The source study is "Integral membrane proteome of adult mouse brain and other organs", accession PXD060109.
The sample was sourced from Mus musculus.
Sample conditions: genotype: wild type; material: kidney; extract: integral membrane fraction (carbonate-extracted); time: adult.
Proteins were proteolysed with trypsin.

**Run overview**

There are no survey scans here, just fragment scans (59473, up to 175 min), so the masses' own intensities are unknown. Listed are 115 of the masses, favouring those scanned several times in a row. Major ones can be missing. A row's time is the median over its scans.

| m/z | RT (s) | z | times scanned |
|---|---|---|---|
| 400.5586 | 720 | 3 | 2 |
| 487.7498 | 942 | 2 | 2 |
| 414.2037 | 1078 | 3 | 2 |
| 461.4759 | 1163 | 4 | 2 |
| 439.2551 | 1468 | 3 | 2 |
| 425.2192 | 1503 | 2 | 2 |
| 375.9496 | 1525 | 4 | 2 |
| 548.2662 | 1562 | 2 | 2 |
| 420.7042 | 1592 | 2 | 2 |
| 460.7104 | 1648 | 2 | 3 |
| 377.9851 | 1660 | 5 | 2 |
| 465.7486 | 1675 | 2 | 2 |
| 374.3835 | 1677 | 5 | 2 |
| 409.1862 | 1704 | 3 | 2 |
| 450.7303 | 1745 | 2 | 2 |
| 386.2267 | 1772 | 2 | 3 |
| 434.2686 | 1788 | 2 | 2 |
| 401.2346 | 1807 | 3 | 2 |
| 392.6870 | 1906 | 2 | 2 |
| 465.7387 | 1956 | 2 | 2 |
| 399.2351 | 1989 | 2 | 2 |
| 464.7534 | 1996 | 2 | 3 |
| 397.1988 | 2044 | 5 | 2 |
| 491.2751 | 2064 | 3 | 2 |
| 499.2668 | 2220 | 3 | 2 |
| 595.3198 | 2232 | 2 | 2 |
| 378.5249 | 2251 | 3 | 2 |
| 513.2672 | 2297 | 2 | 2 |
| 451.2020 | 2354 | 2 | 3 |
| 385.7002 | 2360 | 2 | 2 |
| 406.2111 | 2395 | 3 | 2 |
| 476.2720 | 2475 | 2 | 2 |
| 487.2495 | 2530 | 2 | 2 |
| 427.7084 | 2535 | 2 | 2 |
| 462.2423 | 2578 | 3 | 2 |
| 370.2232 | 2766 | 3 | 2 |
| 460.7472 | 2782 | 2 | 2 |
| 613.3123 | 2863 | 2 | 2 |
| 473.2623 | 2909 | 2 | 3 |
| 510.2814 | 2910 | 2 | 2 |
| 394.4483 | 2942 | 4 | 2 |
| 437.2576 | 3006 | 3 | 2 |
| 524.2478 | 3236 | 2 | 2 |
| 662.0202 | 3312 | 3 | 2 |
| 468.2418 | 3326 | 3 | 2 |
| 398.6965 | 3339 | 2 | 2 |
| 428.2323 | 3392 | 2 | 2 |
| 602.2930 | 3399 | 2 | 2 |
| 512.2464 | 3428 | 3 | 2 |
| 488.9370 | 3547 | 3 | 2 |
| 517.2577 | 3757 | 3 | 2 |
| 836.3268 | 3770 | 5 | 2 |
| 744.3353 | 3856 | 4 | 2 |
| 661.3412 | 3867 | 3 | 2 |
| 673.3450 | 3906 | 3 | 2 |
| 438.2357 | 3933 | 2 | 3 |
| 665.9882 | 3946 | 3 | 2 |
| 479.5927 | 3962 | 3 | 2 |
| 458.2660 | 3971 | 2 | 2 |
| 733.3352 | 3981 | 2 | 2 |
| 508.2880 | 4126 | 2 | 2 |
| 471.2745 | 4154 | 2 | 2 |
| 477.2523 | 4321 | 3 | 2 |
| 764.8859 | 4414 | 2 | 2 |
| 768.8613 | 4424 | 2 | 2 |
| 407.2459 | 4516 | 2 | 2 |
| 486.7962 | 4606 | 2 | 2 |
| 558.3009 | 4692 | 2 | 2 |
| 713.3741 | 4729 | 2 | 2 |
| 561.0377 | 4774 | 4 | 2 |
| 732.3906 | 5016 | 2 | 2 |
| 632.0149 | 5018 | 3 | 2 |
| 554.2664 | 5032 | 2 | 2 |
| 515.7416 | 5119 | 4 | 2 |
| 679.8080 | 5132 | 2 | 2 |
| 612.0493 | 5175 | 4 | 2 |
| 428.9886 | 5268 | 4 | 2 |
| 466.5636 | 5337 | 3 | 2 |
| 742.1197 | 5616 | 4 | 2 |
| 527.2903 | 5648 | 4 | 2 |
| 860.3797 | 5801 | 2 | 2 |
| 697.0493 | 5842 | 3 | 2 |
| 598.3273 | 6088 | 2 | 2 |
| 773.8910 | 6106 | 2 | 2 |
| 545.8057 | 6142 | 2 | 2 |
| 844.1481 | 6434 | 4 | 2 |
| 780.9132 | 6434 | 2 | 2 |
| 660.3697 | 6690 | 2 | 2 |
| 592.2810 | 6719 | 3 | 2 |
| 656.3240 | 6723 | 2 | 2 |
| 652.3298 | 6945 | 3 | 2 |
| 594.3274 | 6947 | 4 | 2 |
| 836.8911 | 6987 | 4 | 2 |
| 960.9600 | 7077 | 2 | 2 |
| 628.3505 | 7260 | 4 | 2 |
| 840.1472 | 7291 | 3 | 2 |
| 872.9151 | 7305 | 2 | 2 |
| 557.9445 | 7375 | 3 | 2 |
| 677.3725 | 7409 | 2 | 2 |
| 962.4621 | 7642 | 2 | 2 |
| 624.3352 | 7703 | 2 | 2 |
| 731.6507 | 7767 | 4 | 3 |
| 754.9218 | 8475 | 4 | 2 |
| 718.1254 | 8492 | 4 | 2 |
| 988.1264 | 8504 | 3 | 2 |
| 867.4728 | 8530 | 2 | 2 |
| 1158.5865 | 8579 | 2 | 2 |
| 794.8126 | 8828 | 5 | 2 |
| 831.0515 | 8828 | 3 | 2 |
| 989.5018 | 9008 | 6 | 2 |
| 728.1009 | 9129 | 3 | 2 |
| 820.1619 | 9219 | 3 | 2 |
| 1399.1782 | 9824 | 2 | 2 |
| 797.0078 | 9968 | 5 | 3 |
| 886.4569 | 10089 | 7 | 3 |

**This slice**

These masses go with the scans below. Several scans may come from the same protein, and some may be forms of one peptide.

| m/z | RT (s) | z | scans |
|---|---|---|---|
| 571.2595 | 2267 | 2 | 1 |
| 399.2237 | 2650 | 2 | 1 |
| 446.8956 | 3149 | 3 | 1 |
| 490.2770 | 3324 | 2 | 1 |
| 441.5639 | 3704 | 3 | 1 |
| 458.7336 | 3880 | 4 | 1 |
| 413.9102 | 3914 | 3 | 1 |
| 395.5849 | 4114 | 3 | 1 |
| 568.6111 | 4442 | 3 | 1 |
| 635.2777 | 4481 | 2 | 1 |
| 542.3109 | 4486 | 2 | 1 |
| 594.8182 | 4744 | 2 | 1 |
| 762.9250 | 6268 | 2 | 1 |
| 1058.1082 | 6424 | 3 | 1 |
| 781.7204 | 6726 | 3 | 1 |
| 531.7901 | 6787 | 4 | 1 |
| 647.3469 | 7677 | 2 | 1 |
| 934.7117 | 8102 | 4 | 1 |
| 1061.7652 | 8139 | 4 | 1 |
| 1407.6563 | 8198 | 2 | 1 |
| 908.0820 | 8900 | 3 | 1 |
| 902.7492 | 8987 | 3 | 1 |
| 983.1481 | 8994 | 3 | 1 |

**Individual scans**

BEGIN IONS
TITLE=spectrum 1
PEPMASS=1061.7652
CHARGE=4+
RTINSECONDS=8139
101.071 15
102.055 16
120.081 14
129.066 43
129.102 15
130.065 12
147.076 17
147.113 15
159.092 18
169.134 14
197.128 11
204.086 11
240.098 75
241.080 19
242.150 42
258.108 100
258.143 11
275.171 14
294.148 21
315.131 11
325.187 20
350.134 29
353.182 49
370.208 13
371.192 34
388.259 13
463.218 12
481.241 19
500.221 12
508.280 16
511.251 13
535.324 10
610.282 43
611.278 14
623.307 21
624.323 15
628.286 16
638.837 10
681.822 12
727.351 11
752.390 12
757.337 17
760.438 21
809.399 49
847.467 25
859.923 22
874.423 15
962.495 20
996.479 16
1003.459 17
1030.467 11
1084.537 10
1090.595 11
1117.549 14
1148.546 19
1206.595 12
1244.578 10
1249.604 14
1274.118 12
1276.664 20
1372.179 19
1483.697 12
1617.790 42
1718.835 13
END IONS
Sequence: EQLQEFVQSHFQPVGQELQSWTPEDWKDSPQFLQK (prob. 99%)
Peak annotations: b2 at 258.108, b2-H2O at 240.098, y13^2 at 809.399, b3-H2O at 353.182, b5-H2O at 610.282, y13 at 1617.790, int QL at 242.150, b3 at 371.192, y7 at 847.467, y14^2 at 859.923, y6 at 760.438, y8 at 962.495, int QPV at 325.187, y10 at 1276.664, y23^2 at 1372.179, b2-NH3 at 241.080, b4-H2O at 481.241, imm W at 159.092, y16^2 at 996.479, a1 at 102.055, b7 at 874.423, imm Q at 101.071, y1-H2O at 129.102, y1 at 147.113, int PV-CO at 169.134, imm F at 120.081, y2 at 275.171, int QLQ at 370.208, y3 at 388.259, int PVGQE at 511.251, y14 at 1718.835, b12-H2O at 1483.697, y21^2 at 1274.118, int QSHF at 500.221, y2-NH3 at 258.143, y9 at 1090.595, int PV at 197.128, int GQE at 315.131, y10^2 at 638.837, y4 at 535.324

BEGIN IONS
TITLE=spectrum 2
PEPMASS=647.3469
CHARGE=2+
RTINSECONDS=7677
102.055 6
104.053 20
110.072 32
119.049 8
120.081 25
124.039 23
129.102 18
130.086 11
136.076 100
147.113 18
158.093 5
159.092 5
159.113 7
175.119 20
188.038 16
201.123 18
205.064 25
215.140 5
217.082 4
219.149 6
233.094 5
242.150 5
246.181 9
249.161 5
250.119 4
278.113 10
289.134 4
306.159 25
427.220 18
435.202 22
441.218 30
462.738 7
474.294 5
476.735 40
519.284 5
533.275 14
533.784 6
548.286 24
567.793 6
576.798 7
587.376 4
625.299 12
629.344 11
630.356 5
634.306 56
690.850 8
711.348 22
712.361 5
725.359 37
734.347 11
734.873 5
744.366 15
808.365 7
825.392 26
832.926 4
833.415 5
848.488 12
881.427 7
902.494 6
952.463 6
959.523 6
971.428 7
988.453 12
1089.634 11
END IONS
Sequence: GM(ox)LQNFLDLVK (prob. 99%)
Peak annotations: imm F at 120.081, b2 at 205.064, imm M at 104.053, y1 at 147.113, y1-H2O at 129.102, y7 at 848.488, y9 at 1089.634, y1-NH3 at 130.086, y2 at 246.181, y8-NH3 at 959.523, y4 at 474.294, y5 at 587.376
Apparently also in the isolation window: FRIPDDHAISDLSMYNYIEMR/4 at m/z 647.31, with y1 at 175.119, y2 at 306.159, y3 at 435.202, y4 at 548.286, b5 at 629.344, y5 at 711.348, b6 at 744.366, y6 at 825.392, b7 at 881.427, b8 at 952.463, y7 at 988.453

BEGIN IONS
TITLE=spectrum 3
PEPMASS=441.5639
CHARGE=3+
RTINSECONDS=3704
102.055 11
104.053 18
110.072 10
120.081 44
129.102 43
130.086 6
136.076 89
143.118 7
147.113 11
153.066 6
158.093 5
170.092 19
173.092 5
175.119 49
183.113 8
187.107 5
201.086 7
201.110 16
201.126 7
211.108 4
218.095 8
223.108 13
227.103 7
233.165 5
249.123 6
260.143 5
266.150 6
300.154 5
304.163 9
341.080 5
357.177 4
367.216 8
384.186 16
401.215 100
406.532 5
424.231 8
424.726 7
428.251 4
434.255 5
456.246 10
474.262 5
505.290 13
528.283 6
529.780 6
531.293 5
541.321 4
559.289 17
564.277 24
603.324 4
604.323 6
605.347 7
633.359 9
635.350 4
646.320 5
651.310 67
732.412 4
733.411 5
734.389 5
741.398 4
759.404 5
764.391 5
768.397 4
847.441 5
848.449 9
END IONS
Sequence: MKAEVLSYPER (prob. 98%)
Peak annotations: y3 at 401.215, imm Y at 136.076, y5 at 651.310, y1 at 175.119, y4 at 564.277, imm M at 104.053, b5 at 559.289, y3^2 at 201.110, y3-NH3 at 384.186, imm E at 102.055, y2 at 304.163, int AE at 201.086, int PE at 227.103, b2 at 260.143, int AEV at 300.154, int AE-CO at 173.092, b7 at 759.404, y6 at 764.391, a5 at 531.293, y1-NH3 at 158.093, int KAEV at 428.251, b7-H2O at 741.398

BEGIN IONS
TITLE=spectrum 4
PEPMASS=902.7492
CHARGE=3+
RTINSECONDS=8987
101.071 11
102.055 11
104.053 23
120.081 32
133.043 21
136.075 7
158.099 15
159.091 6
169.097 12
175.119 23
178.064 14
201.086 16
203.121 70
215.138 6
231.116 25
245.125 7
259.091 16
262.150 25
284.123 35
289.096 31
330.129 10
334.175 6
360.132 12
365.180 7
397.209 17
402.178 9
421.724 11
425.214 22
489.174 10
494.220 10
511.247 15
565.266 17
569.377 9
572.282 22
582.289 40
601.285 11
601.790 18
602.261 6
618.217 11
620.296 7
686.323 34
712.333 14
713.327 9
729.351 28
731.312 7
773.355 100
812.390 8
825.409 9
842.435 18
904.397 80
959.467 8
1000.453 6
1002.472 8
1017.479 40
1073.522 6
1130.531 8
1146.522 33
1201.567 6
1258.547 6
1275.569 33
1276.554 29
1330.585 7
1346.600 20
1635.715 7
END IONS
Sequence: MVPADLNAFLC(cam)QAEELMSNFYSR (prob. 99%)
Peak annotations: y6 at 773.355, y7 at 904.397, a2 at 203.121, int PADLNA at 582.289, y8 at 1017.479, int PAD at 284.123, y5 at 686.323, y9 at 1146.522, y10 at 1275.569, imm F at 120.081, int C(cam)Q at 289.096, y2 at 262.150, b2 at 231.116, y1 at 175.119, imm M at 104.053, y4 at 572.282, y3 at 425.214, imm C(cam) at 133.043, y11 at 1346.600, int PADL at 397.209, int EE at 259.091, int AE at 201.086, int PADLN at 511.247, int PA at 169.097, int C(cam)QA at 360.132, imm Q at 101.071, imm E at 102.055, int AEE at 330.129, int C(cam)QAE at 489.174, int LC(cam)Q at 402.178, b8 at 812.390, b9 at 959.467, imm Y at 136.075, y2-NH3 at 245.125, y8-NH3 at 1000.453, y10-NH3 at 1258.547

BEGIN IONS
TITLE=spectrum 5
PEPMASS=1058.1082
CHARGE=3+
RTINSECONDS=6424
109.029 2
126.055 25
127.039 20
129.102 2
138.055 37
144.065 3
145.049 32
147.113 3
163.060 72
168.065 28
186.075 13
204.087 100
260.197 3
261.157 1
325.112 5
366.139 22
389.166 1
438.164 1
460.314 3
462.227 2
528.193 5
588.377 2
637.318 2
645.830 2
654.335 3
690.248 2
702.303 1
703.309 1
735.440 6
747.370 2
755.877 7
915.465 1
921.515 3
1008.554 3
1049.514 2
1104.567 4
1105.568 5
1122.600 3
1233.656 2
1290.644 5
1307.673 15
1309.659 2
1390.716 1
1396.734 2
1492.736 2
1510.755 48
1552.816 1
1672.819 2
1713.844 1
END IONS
Sequence: AN(HexNAc2Hex9)NSWFQSILK (prob. 90%)
Peak annotations: HexNAc at 204.087, Y1 at 1510.755, HexNAc fragment at 138.055, HexNAc-2H2O at 168.065, HexHexNAc at 366.139, Y0 at 1307.673, HexNAc-H2O at 186.075, Y1^2 at 755.877, y6 at 735.440, y9-NH3 at 1105.568, Hex2HexNAc at 528.193, HexNAc fragment at 144.065, y8 at 1008.554, y7 at 921.515, y1 at 147.113, y9 at 1122.600, Y0^2 at 654.335, y4 at 460.314, y2 at 260.197, y5 at 588.377, y1-H2O at 129.102, Y2 at 1713.844, b6-H2O at 702.303

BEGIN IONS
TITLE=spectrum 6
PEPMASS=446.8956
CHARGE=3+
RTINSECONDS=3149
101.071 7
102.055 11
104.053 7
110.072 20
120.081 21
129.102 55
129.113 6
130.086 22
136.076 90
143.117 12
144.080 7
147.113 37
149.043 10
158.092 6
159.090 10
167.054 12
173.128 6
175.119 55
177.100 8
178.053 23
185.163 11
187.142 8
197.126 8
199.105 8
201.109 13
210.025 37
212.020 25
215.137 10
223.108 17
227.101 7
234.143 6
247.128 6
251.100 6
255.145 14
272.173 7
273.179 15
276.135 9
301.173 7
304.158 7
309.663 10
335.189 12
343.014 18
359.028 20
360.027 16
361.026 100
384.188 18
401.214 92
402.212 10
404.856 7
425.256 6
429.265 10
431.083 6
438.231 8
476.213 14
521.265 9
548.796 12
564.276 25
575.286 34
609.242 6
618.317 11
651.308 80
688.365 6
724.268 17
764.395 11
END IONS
Against scan 3, the neutral mass is about 16.00 Da heavier. Recurring here: that scan's y1, y2, y3, y3^2, y4, y5 and y6. Shifted by that mass: scan 3's b2 to 276.135, b5 to 575.286.
Sequence: M(ox)KAEVLSYPER (prob. 99%)
Peak annotations: y3 at 401.214, imm Y at 136.076, y5 at 651.308, y1 at 175.119, b5 at 575.286, y4 at 564.276, y3-NH3 at 384.188, b4 at 476.213, y3^2 at 201.109, y6 at 764.395, imm E at 102.055, b2 at 276.135, y2 at 304.158, imm M at 104.053, y1-NH3 at 158.092, imm R at 129.113, b6 at 688.365

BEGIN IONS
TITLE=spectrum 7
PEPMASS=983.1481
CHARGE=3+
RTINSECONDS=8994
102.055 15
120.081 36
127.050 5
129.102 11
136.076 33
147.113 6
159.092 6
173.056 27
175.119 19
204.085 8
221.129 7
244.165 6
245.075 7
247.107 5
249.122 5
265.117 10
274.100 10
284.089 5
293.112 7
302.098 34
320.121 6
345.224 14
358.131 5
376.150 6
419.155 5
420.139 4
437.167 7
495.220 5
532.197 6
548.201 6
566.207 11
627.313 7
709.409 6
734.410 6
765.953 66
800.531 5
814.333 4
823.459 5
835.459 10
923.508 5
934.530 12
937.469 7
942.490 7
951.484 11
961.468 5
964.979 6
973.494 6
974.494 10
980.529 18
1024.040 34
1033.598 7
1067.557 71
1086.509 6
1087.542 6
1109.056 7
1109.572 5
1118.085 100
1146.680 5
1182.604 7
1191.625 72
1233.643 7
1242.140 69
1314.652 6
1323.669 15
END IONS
Sequence: GDEYTFTSSNAEDIRDLVVTFLEGLR (prob. 99%)
Peak annotations: y20^2 at 1118.085, y21^2 at 1191.625, y19^2 at 1067.557, y22^2 at 1242.140, y13^2 at 765.953, imm F at 120.081, b3 at 302.098, y18^2 at 1024.040, imm Y at 136.076, b2 at 173.056, y1 at 175.119, y17^2 at 980.529, y23^2 at 1323.669, imm E at 102.055, y3 at 345.224, y8 at 934.530, b5 at 566.207, y7 at 835.459, int YT at 265.117, a3 at 274.100, y22-NH3^2 at 1233.643, y21-H2O^2 at 1182.604, int EY at 293.112, int DE at 245.075, y9 at 1033.598, int TF-CO at 221.129, y6 at 734.410, y12^2 at 709.409, y23-H2O^2 at 1314.652, b5-H2O at 548.201, y10 at 1146.680, int TF at 249.122, y20-NH3^2 at 1109.572, y14^2 at 823.459, int YT-H2O at 247.107, y16^2 at 923.508, b3-H2O at 284.089, b7 at 814.333

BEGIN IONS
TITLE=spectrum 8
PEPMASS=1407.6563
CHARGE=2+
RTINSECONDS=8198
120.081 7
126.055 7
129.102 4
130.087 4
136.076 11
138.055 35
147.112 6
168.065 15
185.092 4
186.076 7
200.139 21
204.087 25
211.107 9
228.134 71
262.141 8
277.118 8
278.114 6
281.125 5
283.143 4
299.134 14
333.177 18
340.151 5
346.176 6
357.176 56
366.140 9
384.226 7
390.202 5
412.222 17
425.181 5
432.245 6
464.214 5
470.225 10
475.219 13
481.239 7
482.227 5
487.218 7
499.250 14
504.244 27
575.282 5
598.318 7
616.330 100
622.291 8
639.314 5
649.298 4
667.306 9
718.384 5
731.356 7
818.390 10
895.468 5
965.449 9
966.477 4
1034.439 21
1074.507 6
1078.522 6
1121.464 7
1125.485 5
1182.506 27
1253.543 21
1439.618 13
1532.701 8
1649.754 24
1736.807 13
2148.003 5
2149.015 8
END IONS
Sequence: NLEFYPSNLSPLWAGC(cam)FSDPSVADK (prob. 99%)
Peak annotations: y6 at 616.330, b2 at 228.134, b3 at 357.176, b4 at 504.244, y11 at 1182.506, y15 at 1649.754, y12 at 1253.543, a2 at 200.139, y3 at 333.177, int PSNL at 412.222, int PSN at 299.134, int PSNLS at 499.250, y13 at 1439.618, y16 at 1736.807, imm Y at 136.076, int PSVAD at 470.225, y8 at 818.390, b2-NH3 at 211.107, b5 at 667.306, y2 at 262.141, int EF at 277.118, y20+i at 2149.015, y7 at 731.356, imm F at 120.081, y6-H2O at 598.318, b4-NH3 at 487.218, y1 at 147.112, y4 at 432.245, b9 at 1078.522, y20^2 at 1074.507, int LEF at 390.202, y10 at 1125.485, y20 at 2148.003, b3-NH3 at 340.151, int PSN-H2O at 281.125, a5 at 639.314, y1-NH3 at 130.087, int PS at 185.092, y1-H2O at 129.102, b5-H2O at 649.298

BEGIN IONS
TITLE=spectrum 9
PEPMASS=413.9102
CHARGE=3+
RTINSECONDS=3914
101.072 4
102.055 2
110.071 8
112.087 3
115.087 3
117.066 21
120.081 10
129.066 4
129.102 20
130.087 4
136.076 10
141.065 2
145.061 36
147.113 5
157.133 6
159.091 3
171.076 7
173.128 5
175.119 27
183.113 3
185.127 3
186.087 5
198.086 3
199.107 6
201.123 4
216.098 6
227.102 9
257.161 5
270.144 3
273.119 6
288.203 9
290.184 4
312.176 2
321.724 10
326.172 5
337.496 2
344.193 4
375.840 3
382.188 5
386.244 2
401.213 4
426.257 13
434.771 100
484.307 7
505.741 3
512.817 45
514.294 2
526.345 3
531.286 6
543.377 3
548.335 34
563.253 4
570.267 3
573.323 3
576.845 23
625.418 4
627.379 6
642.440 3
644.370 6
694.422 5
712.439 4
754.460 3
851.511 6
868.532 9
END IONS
Sequence: SGAGVPEVVLRR (prob. 99%)
Peak annotations: y7^2 at 434.771, y9^2 at 512.817, b2 at 145.061, y10^2 at 548.335, y1 at 175.119, y11^2 at 576.845, a2 at 117.066, y7-NH3^2 at 426.257, y5^2 at 321.724, y7 at 868.532, int PE at 227.102, y8^2 at 484.307, b4 at 273.119, int PE-CO at 199.107, y7-NH3 at 851.511, b3 at 216.098, int GAG at 186.087, int PEVVLR at 694.422, int VPE at 326.172, y5-NH3 at 625.418, int GA-CO at 101.072, int GA at 129.066, y4 at 543.377, y4-NH3 at 526.345, imm R-NH3 at 112.087, y6-NH3 at 754.460, b3-H2O at 198.086, y5 at 642.440, y6^2 at 386.244, imm E at 102.055

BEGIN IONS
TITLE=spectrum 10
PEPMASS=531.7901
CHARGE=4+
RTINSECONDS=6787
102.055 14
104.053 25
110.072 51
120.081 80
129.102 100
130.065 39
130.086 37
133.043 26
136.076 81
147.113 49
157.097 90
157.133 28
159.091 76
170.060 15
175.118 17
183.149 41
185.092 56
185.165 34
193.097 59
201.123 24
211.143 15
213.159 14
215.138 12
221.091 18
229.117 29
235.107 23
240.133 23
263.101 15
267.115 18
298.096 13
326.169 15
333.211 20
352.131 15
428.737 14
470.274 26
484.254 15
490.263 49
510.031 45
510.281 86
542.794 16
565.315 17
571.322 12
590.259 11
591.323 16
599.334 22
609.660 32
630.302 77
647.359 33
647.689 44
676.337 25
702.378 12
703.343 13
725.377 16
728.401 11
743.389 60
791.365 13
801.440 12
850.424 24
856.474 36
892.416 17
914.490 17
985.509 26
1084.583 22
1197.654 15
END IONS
Sequence: SPLDEKEKLVELLC(cam)HSVK (prob. 99%)
Peak annotations: y1-H2O at 129.102, a2 at 157.097, y17^4+i at 510.281, y5 at 630.302, y6 at 743.389, b2 at 185.092, imm H at 110.072, y1 at 147.113, y17^4 at 510.031, y16^3+i at 647.689, y1-NH3 at 130.086, y7 at 856.474, y16^3 at 647.359, y15^3 at 609.660, y4 at 470.274, imm C(cam) at 133.043, y8 at 985.509, y9 at 1084.583, y10^2 at 599.334, y3 at 333.211, y6-H2O at 725.377, y9^2 at 542.794, y8-H2O^2 at 484.254, y10 at 1197.654, int PLD at 326.169, y7^2 at 428.737, imm E at 102.055, y14^3 at 571.322

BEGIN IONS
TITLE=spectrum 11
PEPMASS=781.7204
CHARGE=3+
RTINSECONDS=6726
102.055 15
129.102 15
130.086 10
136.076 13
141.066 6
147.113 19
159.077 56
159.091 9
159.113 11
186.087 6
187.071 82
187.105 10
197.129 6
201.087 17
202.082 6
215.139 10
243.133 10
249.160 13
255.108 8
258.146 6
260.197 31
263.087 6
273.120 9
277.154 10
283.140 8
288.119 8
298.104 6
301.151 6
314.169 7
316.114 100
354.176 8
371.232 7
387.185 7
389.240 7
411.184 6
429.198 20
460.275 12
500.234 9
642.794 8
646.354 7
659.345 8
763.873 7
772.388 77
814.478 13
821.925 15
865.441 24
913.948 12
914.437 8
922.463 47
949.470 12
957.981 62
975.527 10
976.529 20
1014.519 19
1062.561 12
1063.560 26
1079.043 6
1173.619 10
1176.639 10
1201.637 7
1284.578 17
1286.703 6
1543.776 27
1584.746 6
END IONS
Sequence: DAELANSVPEGDRETLWAELK (prob. 99%)
Peak annotations: b3 at 316.114, b2 at 187.071, y13^2 at 772.388, y17^2 at 957.981, a2 at 159.077, y16^2 at 922.463, y2 at 260.197, y13 at 1543.776, y15^2 at 865.441, b4 at 429.198, y1 at 147.113, y18^2 at 1014.519, int AE at 201.087, imm E at 102.055, y14^2 at 821.925, y1-H2O at 129.102, y4 at 460.275, y17-NH3^2 at 949.470, y16-NH3^2 at 913.948, y1-NH3 at 130.086, int TL at 215.139, int EL at 243.133, imm W at 159.091, int ANS at 273.120, b5 at 500.234, int ANS-H2O at 255.108, a3 at 288.119, int NSV-H2O at 283.140, y11^2 at 659.345, int AEL at 314.169, y3-H2O at 371.232, y3 at 389.240, y13-NH3^2 at 763.873, y5 at 646.354, int NS at 202.082, int NSV at 301.151, b3-H2O at 298.104, b4-H2O at 411.184, int VP at 197.129, int AN at 186.087, y19^2 at 1079.043

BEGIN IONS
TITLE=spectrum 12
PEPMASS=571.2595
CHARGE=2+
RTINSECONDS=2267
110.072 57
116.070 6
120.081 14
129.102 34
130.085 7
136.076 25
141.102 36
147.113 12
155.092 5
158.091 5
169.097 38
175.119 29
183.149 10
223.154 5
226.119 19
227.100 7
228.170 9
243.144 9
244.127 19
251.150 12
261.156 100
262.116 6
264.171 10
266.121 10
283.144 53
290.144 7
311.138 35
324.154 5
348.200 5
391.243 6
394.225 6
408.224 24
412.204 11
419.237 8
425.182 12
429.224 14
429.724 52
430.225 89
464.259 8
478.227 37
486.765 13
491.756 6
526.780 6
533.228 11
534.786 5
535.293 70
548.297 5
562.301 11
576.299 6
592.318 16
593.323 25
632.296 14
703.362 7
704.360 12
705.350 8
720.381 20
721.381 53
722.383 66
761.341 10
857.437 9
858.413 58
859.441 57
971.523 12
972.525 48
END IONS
Sequence: EGPPEVNEDR (prob. 90%)
Peak annotations: y8^2 at 478.227, y1 at 175.119, y5 at 632.296, y4 at 533.228, y6 at 761.341, y2 at 290.144, y1-NH3 at 158.091
Apparently also in the isolation window: APLHQQAAFR/2 at m/z 569.81, with b2 at 169.097, b4 at 419.237, y4 at 464.259, y5 at 592.318, y6 at 720.381, y7 at 857.437

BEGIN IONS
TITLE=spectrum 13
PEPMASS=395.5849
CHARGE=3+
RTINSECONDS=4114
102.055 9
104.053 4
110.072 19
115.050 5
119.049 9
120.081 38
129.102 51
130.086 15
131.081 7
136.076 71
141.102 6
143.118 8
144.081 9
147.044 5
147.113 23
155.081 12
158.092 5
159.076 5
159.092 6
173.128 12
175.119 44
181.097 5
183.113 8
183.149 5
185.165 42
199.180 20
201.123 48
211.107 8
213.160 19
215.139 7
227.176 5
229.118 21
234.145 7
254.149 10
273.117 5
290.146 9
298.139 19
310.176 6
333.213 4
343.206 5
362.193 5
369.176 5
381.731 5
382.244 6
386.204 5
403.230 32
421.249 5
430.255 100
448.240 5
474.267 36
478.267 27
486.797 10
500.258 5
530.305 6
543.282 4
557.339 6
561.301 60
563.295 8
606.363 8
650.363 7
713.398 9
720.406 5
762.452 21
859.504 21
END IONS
Sequence: VLLPGVKPAYK (prob. 99%)
Peak annotations: y8^2 at 430.255, imm Y at 136.076, y1-H2O at 129.102, a2 at 185.165, y4 at 478.267, y1 at 147.113, y8 at 859.504, y7 at 762.452, b2 at 213.160, y1-NH3 at 130.086, int PGV at 254.149, y9^2 at 486.797, y5 at 606.363, y2 at 310.176, int PGVK at 382.244, y7^2 at 381.731

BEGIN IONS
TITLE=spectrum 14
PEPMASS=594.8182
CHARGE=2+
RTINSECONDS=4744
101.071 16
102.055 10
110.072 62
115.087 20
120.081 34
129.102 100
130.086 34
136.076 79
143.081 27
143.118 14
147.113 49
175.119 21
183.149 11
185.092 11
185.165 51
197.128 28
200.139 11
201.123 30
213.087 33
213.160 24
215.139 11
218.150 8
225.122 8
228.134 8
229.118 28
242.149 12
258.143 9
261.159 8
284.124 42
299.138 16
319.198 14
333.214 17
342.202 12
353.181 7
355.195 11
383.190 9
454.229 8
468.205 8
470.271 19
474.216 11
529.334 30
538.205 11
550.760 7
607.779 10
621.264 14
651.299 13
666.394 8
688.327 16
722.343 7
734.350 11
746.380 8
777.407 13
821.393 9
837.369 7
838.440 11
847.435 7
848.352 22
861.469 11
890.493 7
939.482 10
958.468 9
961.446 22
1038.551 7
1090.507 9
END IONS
Relative to scan 10, this peptide measures about 935.51 Da lighter. The peaks in common include scan 10's y1, y3 and y4.
Sequence: LVELLC(triox)HSVK (prob. 90%)
Peak annotations: y1-H2O at 129.102, imm H at 110.072, a2 at 185.165, y1 at 147.113, y1-NH3 at 130.086, b2 at 213.160, y4 at 470.271, y3 at 333.214, y5 at 621.264, b3 at 342.202, y6 at 734.350, imm E at 102.055, y8-H2O at 958.468, y7 at 847.435

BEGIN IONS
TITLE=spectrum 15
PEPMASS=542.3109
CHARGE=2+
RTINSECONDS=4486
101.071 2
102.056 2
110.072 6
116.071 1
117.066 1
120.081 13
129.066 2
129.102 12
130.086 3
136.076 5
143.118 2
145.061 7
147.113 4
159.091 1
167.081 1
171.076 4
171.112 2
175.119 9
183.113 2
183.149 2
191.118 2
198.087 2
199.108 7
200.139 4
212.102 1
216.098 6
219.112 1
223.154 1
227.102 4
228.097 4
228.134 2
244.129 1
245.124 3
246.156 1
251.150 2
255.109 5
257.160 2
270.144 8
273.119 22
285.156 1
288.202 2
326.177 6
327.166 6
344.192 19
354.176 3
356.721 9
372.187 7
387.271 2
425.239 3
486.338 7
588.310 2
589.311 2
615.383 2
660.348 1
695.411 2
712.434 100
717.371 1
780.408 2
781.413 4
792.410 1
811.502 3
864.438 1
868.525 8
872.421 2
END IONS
Against scan 9, this peptide measures about 156.10 Da lighter. The peaks in common include scan 9's b2, b3, b4 and y1. Shifted by that mass, divided by the ion's charge: that scan's y4 to 387.271 (y3 here), y5 to 486.338 (y4 here), y7 to 712.434 (y6 here), y7^2 to 356.721 (y6^2 here).
Sequence: SGAGVPEVVLR (prob. 99%)
Peak annotations: y6 at 712.434, b4 at 273.119, a5 at 344.192, y1 at 175.119, y6^2 at 356.721, y8 at 868.525, y4 at 486.338, b2 at 145.061, b5 at 372.187, int PE-CO at 199.108, b3 at 216.098, b4-H2O at 255.109, int PE at 227.102, b5-H2O at 354.176, a4 at 245.124, int VPEV at 425.239, y7 at 811.502, y5 at 615.383, y6-NH3 at 695.411, int GA at 129.066, int GA-CO at 101.071, b3-H2O at 198.087, y2 at 288.202, int AGV at 228.134, imm E at 102.056, y3 at 387.271, a2 at 117.066, int GAGV at 285.156

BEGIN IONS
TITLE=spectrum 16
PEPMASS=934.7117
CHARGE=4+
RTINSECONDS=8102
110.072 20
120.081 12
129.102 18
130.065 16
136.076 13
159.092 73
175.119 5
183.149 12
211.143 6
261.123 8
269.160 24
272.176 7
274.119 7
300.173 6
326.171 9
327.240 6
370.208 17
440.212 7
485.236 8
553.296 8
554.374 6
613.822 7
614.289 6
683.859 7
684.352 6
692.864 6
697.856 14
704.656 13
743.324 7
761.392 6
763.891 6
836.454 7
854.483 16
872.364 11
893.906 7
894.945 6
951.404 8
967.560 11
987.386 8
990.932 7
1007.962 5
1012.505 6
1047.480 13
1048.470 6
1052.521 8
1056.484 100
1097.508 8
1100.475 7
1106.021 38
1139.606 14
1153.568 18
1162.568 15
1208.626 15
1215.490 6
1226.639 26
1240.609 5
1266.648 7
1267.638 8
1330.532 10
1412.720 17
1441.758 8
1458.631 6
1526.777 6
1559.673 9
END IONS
Sequence: KVVNLNGELGDSWIVPLDNLTKDDLDEEEDTHL (prob. 99%)
Peak annotations: y18^2 at 1056.484, imm W at 159.092, y19^2 at 1106.021, b12 at 1226.639, y2 at 269.160, imm H at 110.072, y20-H2O^2 at 1153.568, b13 at 1412.720, y3 at 370.208, b8 at 854.483, y20^2 at 1162.568, b12-H2O at 1208.626, b13-H2O^2 at 697.856, b11 at 1139.606, y18^3 at 704.656, y18-H2O^2 at 1047.480, b9 at 967.560, y7 at 872.364, y11 at 1330.532, int PLD at 326.171, y13 at 1559.673, y8 at 987.386, y4 at 485.236, int PLDNL at 553.296, y16^2 at 951.404, y19-NH3^2 at 1097.508, y15^2 at 893.906, b8-H2O at 836.454, int WI-CO at 272.176, int PLDN at 440.212, b12^2 at 613.822, int SW at 274.119, y6 at 743.324, y9 at 1100.475, int WI at 300.173, y10 at 1215.490, b3 at 327.240, y12 at 1458.631, b2-NH3 at 211.143, b5 at 554.374, y17^2 at 1007.962

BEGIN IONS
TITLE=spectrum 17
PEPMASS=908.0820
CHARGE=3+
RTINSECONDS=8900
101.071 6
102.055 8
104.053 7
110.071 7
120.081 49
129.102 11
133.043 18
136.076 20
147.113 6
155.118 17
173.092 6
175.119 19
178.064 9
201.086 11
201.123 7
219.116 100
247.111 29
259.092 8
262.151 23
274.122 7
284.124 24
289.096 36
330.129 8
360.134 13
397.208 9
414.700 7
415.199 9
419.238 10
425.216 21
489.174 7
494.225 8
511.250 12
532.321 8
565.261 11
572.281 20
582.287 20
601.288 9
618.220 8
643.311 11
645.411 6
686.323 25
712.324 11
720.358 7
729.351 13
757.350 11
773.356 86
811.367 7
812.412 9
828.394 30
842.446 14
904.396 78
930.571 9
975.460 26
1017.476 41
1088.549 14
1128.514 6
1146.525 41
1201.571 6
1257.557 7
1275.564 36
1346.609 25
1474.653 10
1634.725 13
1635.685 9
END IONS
Relative to scan 4, the neutral mass is about 16.00 Da heavier. The peaks in common include that scan's y4, y5, y6, y7, y8, y9, y10 and y11. Shifted by that mass: scan 4's b2 to 247.111, b8 to 828.394, b9 to 975.460.
Sequence: M(ox)VPADLNAFLC(cam)QAEELMSNFYSR (prob. 99%)
Peak annotations: a2 at 219.116, y6 at 773.356, y7 at 904.396, imm F at 120.081, y9 at 1146.525, y8 at 1017.476, y10 at 1275.564, int C(cam)Q at 289.096, b8 at 828.394, b2 at 247.111, b9 at 975.460, y5 at 686.323, y11 at 1346.609, int PAD at 284.124, y2 at 262.151, y3 at 425.216, imm Y at 136.076, int PADLNA at 582.287, y4 at 572.281, y1 at 175.119, imm C(cam) at 133.043, b10 at 1088.549, int C(cam)QA at 360.134, int PADLN at 511.250, b6 at 643.311, b7 at 757.350, int AE at 201.086, y12 at 1474.653, int PADL at 397.208, b4 at 415.199, int EE at 259.092, imm E at 102.055, int AEE at 330.129, y10-H2O at 1257.557, int C(cam)QAE at 489.174, imm M at 104.053, int LC(cam) at 274.122, b8-NH3 at 811.367, y9-H2O at 1128.514, int AE-CO at 173.092, imm Q at 101.071

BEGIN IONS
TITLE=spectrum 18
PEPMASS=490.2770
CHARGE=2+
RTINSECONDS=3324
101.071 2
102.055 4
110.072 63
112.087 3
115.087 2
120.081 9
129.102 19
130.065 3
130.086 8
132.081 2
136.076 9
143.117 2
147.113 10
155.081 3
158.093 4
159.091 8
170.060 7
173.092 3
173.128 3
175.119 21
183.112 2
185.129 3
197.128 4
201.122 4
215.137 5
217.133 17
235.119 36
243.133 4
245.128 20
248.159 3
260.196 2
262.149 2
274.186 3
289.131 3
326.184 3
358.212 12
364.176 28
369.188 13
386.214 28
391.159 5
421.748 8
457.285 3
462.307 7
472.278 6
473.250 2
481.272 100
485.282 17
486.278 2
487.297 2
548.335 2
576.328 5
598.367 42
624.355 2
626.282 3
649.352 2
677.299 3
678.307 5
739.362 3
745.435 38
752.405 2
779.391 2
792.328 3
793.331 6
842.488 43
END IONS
Sequence: HPFIVPGGR (prob. 99%)
Peak annotations: parent-H2O^2 at 481.272, imm H at 110.072, y8 at 842.488, y6 at 598.367, y7 at 745.435, b2 at 235.119, b3-H2O at 364.176, y4 at 386.214, y1 at 175.119, int PF at 245.128, y5 at 485.282, int PF-CO at 217.133, y4-NH3 at 369.188, int PFI at 358.212, imm F at 120.081, y8^2 at 421.748, b5-H2O at 576.328, y1-NH3 at 158.093, int VP at 197.128, imm R-NH3 at 112.087, int PG at 155.081

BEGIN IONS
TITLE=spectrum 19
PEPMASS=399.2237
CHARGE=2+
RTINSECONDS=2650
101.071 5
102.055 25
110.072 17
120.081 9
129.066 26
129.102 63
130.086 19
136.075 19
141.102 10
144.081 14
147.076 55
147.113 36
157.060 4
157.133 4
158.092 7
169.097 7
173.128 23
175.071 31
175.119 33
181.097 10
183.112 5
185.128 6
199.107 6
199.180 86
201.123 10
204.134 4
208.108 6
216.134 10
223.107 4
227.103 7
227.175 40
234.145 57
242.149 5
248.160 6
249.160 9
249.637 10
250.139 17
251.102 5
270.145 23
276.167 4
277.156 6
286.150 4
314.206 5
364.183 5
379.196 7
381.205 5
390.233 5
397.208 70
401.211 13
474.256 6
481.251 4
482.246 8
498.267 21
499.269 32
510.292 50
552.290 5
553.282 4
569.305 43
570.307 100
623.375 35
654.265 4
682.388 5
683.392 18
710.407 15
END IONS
Sequence: SSLIYSK (prob. 99%)
Peak annotations: y3 at 397.208, y1-H2O at 129.102, y2 at 234.145, a2 at 147.076, y4 at 510.292, y1 at 147.113, y5 at 623.375, b2 at 175.071, b3-H2O at 270.145, y1-NH3 at 130.086, imm Y at 136.075, y6 at 710.407, y2-H2O at 216.134, y3-H2O at 379.196, int SLI at 314.206, b2-H2O at 157.060
Apparently also in the isolation window: IIAPPER/2 at m/z 398.24, with y1 at 175.119, b2 at 227.175, y3 at 401.211, y4 at 498.267, y5 at 569.305, y6 at 682.388

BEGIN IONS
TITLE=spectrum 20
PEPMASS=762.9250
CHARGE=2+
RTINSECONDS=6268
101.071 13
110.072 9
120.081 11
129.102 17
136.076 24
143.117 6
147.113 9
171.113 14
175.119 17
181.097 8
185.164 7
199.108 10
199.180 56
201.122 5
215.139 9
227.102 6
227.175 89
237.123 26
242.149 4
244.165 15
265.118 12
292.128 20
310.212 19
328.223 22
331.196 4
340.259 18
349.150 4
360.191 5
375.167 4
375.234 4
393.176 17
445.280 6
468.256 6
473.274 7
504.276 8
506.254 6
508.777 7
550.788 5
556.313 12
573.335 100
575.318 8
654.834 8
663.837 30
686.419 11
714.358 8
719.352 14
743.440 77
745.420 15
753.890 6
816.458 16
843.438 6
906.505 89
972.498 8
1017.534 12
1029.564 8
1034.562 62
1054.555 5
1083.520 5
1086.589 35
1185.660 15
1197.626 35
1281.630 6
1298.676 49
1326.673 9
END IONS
Sequence: ILTYQYGIPTSLR (prob. 99%)
Peak annotations: y5 at 573.335, y8 at 906.505, b2 at 227.175, y7 at 743.440, y9 at 1034.562, a2 at 199.180, y11 at 1298.676, y10 at 1197.626, int TY-CO at 237.123, imm Y at 136.076, b3 at 328.223, int YQ at 292.128, b3-H2O at 310.212, y1 at 175.119, int TYQ at 393.176, int GI at 171.113, imm Q at 101.071, y5-NH3 at 556.313, int TY at 265.118, y9-NH3 at 1017.534, y6 at 686.419, int PT at 199.108, int LT at 215.139, int PT-H2O at 181.097, y9-H2O^2 at 508.777, b4-H2O at 473.274, int GI-CO at 143.117, int SL at 201.122, int TYQ-H2O at 375.167, int QYG at 349.150, y3 at 375.234

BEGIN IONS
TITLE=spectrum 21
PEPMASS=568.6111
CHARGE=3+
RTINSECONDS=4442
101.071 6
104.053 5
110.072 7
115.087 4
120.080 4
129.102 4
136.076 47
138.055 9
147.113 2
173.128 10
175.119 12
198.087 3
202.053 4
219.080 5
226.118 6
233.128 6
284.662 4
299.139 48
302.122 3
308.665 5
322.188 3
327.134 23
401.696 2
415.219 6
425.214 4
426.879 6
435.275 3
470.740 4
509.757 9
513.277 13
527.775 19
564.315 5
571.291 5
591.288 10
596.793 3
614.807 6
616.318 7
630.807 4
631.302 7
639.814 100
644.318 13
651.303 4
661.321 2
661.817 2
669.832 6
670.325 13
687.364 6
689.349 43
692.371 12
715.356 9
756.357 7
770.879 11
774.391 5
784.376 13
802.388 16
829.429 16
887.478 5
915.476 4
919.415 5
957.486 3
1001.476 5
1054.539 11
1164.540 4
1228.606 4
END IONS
Sequence: YYVPYGGPRPESYR (prob. 99%)
Peak annotations: y11^2 at 639.814, a2 at 299.139, imm Y at 136.076, y12^2 at 689.349, b2 at 327.134, y1 at 175.119, y13^2 at 770.879, y10^2 at 591.288, y9^2 at 509.757, b11-H2O^2 at 631.302, b13-H2O^2 at 756.357, y11^3 at 426.879, y9-NH3 at 1001.476, y3 at 425.214, y11-H2O^2 at 630.807, y5 at 651.303, y10-NH3 at 1164.540
Apparently also in the isolation window: IRENMASLQSSPQHQELFR/4 at m/z 568.54, with y2 at 322.188, b4 at 513.277, y4 at 564.315, b5 at 644.318, y5 at 692.371, b6 at 715.356, b7 at 802.388, y6 at 829.429, b8 at 915.476, y7 at 957.486, y8 at 1054.539, y10 at 1228.606

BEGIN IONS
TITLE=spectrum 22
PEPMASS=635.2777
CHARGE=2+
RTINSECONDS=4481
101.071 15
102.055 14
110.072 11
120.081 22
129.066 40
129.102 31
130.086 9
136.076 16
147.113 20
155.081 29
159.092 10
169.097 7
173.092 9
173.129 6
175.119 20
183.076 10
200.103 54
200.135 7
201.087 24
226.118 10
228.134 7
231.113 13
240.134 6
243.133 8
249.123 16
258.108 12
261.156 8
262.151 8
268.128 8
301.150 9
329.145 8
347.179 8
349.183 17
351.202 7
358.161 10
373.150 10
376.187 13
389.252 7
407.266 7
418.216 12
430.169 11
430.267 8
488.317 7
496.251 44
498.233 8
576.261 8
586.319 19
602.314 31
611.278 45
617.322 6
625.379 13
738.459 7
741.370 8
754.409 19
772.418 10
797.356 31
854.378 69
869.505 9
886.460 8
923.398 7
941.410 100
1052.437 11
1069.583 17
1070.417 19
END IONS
Sequence: AGAESGWDFSSR (prob. 99%)
Peak annotations: y8 at 941.410, y7 at 854.378, b3 at 200.103, y5 at 611.278, y4 at 496.251, b2 at 129.066, y6 at 797.356, int AE at 201.087, imm F at 120.081, y1 at 175.119, y3 at 349.183, a2 at 101.071, imm E at 102.055, int GAE at 258.108, y9-H2O at 1052.437, imm W at 159.092, int AE-H2O at 183.076, a4 at 301.150, int AE-CO at 173.092, y2 at 262.151, b4 at 329.145, y8-H2O at 923.398

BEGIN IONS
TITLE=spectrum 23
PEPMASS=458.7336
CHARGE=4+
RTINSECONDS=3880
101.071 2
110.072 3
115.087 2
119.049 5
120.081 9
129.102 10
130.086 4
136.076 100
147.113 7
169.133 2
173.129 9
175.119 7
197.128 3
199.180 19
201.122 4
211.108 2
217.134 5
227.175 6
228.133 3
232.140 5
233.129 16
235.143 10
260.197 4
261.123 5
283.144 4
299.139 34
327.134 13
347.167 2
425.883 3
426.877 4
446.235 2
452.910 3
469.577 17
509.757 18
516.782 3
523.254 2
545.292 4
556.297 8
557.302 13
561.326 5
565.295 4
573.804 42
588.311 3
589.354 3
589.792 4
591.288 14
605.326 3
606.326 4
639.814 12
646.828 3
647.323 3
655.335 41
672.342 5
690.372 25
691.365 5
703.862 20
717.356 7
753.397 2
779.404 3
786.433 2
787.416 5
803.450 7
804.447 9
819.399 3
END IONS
Relative to scan 21, the neutral mass is about 128.09 Da heavier. The peaks in common include scan 21's b2. Moved by the same mass, divided by the ion's charge: that scan's y5 to 779.404 (y6 here), y9^2 to 573.804 (y10^2 here), y10^2 to 655.335 (y11^2 here), y11^2 to 703.862 (y12^2 here), y11^3 to 469.577 (y12^3 here).
Sequence: YYVPYGGPRPESYRK (prob. 99%)
Peak annotations: imm Y at 136.076, y10^2 at 573.804, y11^2 at 655.335, a2 at 299.139, y12^2 at 703.862, y12^3 at 469.577, int PY-CO at 233.129, b2 at 327.134, y1-H2O at 129.102, y1 at 147.113, int PY at 261.123, y10-NH3^2 at 565.295, y1-NH3 at 130.086, y9^2 at 545.292, y8^2 at 516.782, int VP at 197.128, y6 at 779.404, y11-NH3^2 at 646.828, int VP-CO at 169.133, b4 at 523.254, y13^2 at 753.397

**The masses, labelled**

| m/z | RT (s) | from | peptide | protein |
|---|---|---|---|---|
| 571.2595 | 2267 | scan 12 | EGPPEVNEDR | Podxl |
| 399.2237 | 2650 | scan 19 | SSLIYSK | Treh |
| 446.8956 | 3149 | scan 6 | M(ox)KAEVLSYPER | Treh |
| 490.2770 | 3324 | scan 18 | HPFIVPGGR | Treh |
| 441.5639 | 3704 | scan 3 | MKAEVLSYPER | Treh |
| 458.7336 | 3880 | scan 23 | YYVPYGGPRPESYRK | Treh |
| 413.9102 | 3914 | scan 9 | SGAGVPEVVLRR | Ncstn |
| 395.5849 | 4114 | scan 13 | VLLPGVKPAYK | Myo7a |
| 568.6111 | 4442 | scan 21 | YYVPYGGPRPESYR | Treh |
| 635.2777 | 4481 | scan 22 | AGAESGWDFSSR | Treh |
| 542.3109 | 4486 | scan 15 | SGAGVPEVVLR | Ncstn |
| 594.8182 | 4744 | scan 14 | LVELLC(triox)HSVK | Podxl |
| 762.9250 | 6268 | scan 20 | ILTYQYGIPTSLR | Treh |
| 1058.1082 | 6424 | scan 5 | AN(HexNAc2Hex9)NSWFQSILK | Ncstn |
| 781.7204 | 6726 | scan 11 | DAELANSVPEGDRETLWAELK | Treh |
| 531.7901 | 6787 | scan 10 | SPLDEKEKLVELLC(cam)HSVK | Podxl |
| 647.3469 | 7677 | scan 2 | GM(ox)LQNFLDLVK | Treh |
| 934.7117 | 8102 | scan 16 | KVVNLNGELGDSWIVPLDNLTKDDLDEEEDTHL | Podxl |
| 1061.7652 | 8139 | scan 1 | EQLQEFVQSHFQPVGQELQSWTPEDWKDSPQFLQK | Treh |
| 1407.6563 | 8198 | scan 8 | NLEFYPSNLSPLWAGC(cam)FSDPSVADK | Treh |
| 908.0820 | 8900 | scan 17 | M(ox)VPADLNAFLC(cam)QAEELMSNFYSR | Treh |
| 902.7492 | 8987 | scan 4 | MVPADLNAFLC(cam)QAEELMSNFYSR | Treh |
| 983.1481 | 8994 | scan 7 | GDEYTFTSSNAEDIRDLVVTFLEGLR | Myo7a |

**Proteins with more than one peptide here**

- Scans 1, 2, 3, 4, 6, 8, 11, 17, 18, 19, 20, 21, 22 and 23: 12 peptides of Trehalase (Treh, Q9JLT2). These scans cover residues 81-115, 139-165, 192-202, 275-322, 341-363, 407-431 and 441-453 of its 576 residues.
- Scans 5, 9 and 15: 3 peptides of Nicastrin (Ncstn, P57716). These scans cover residues 403-414 and 528-538 of its 708 residues.
- Scans 7 and 13: 2 peptides of Unconventional myosin-VIIa (Myo7a, P97479). These scans cover residues 687-697 and 1577-1602 of its 2215 residues.
- Scans 10, 12, 14 and 16: 4 peptides of Podocalyxin (Podxl, Q9R0M4). These scans cover residues 313-330, 393-402 and 471-503 of its 503 residues.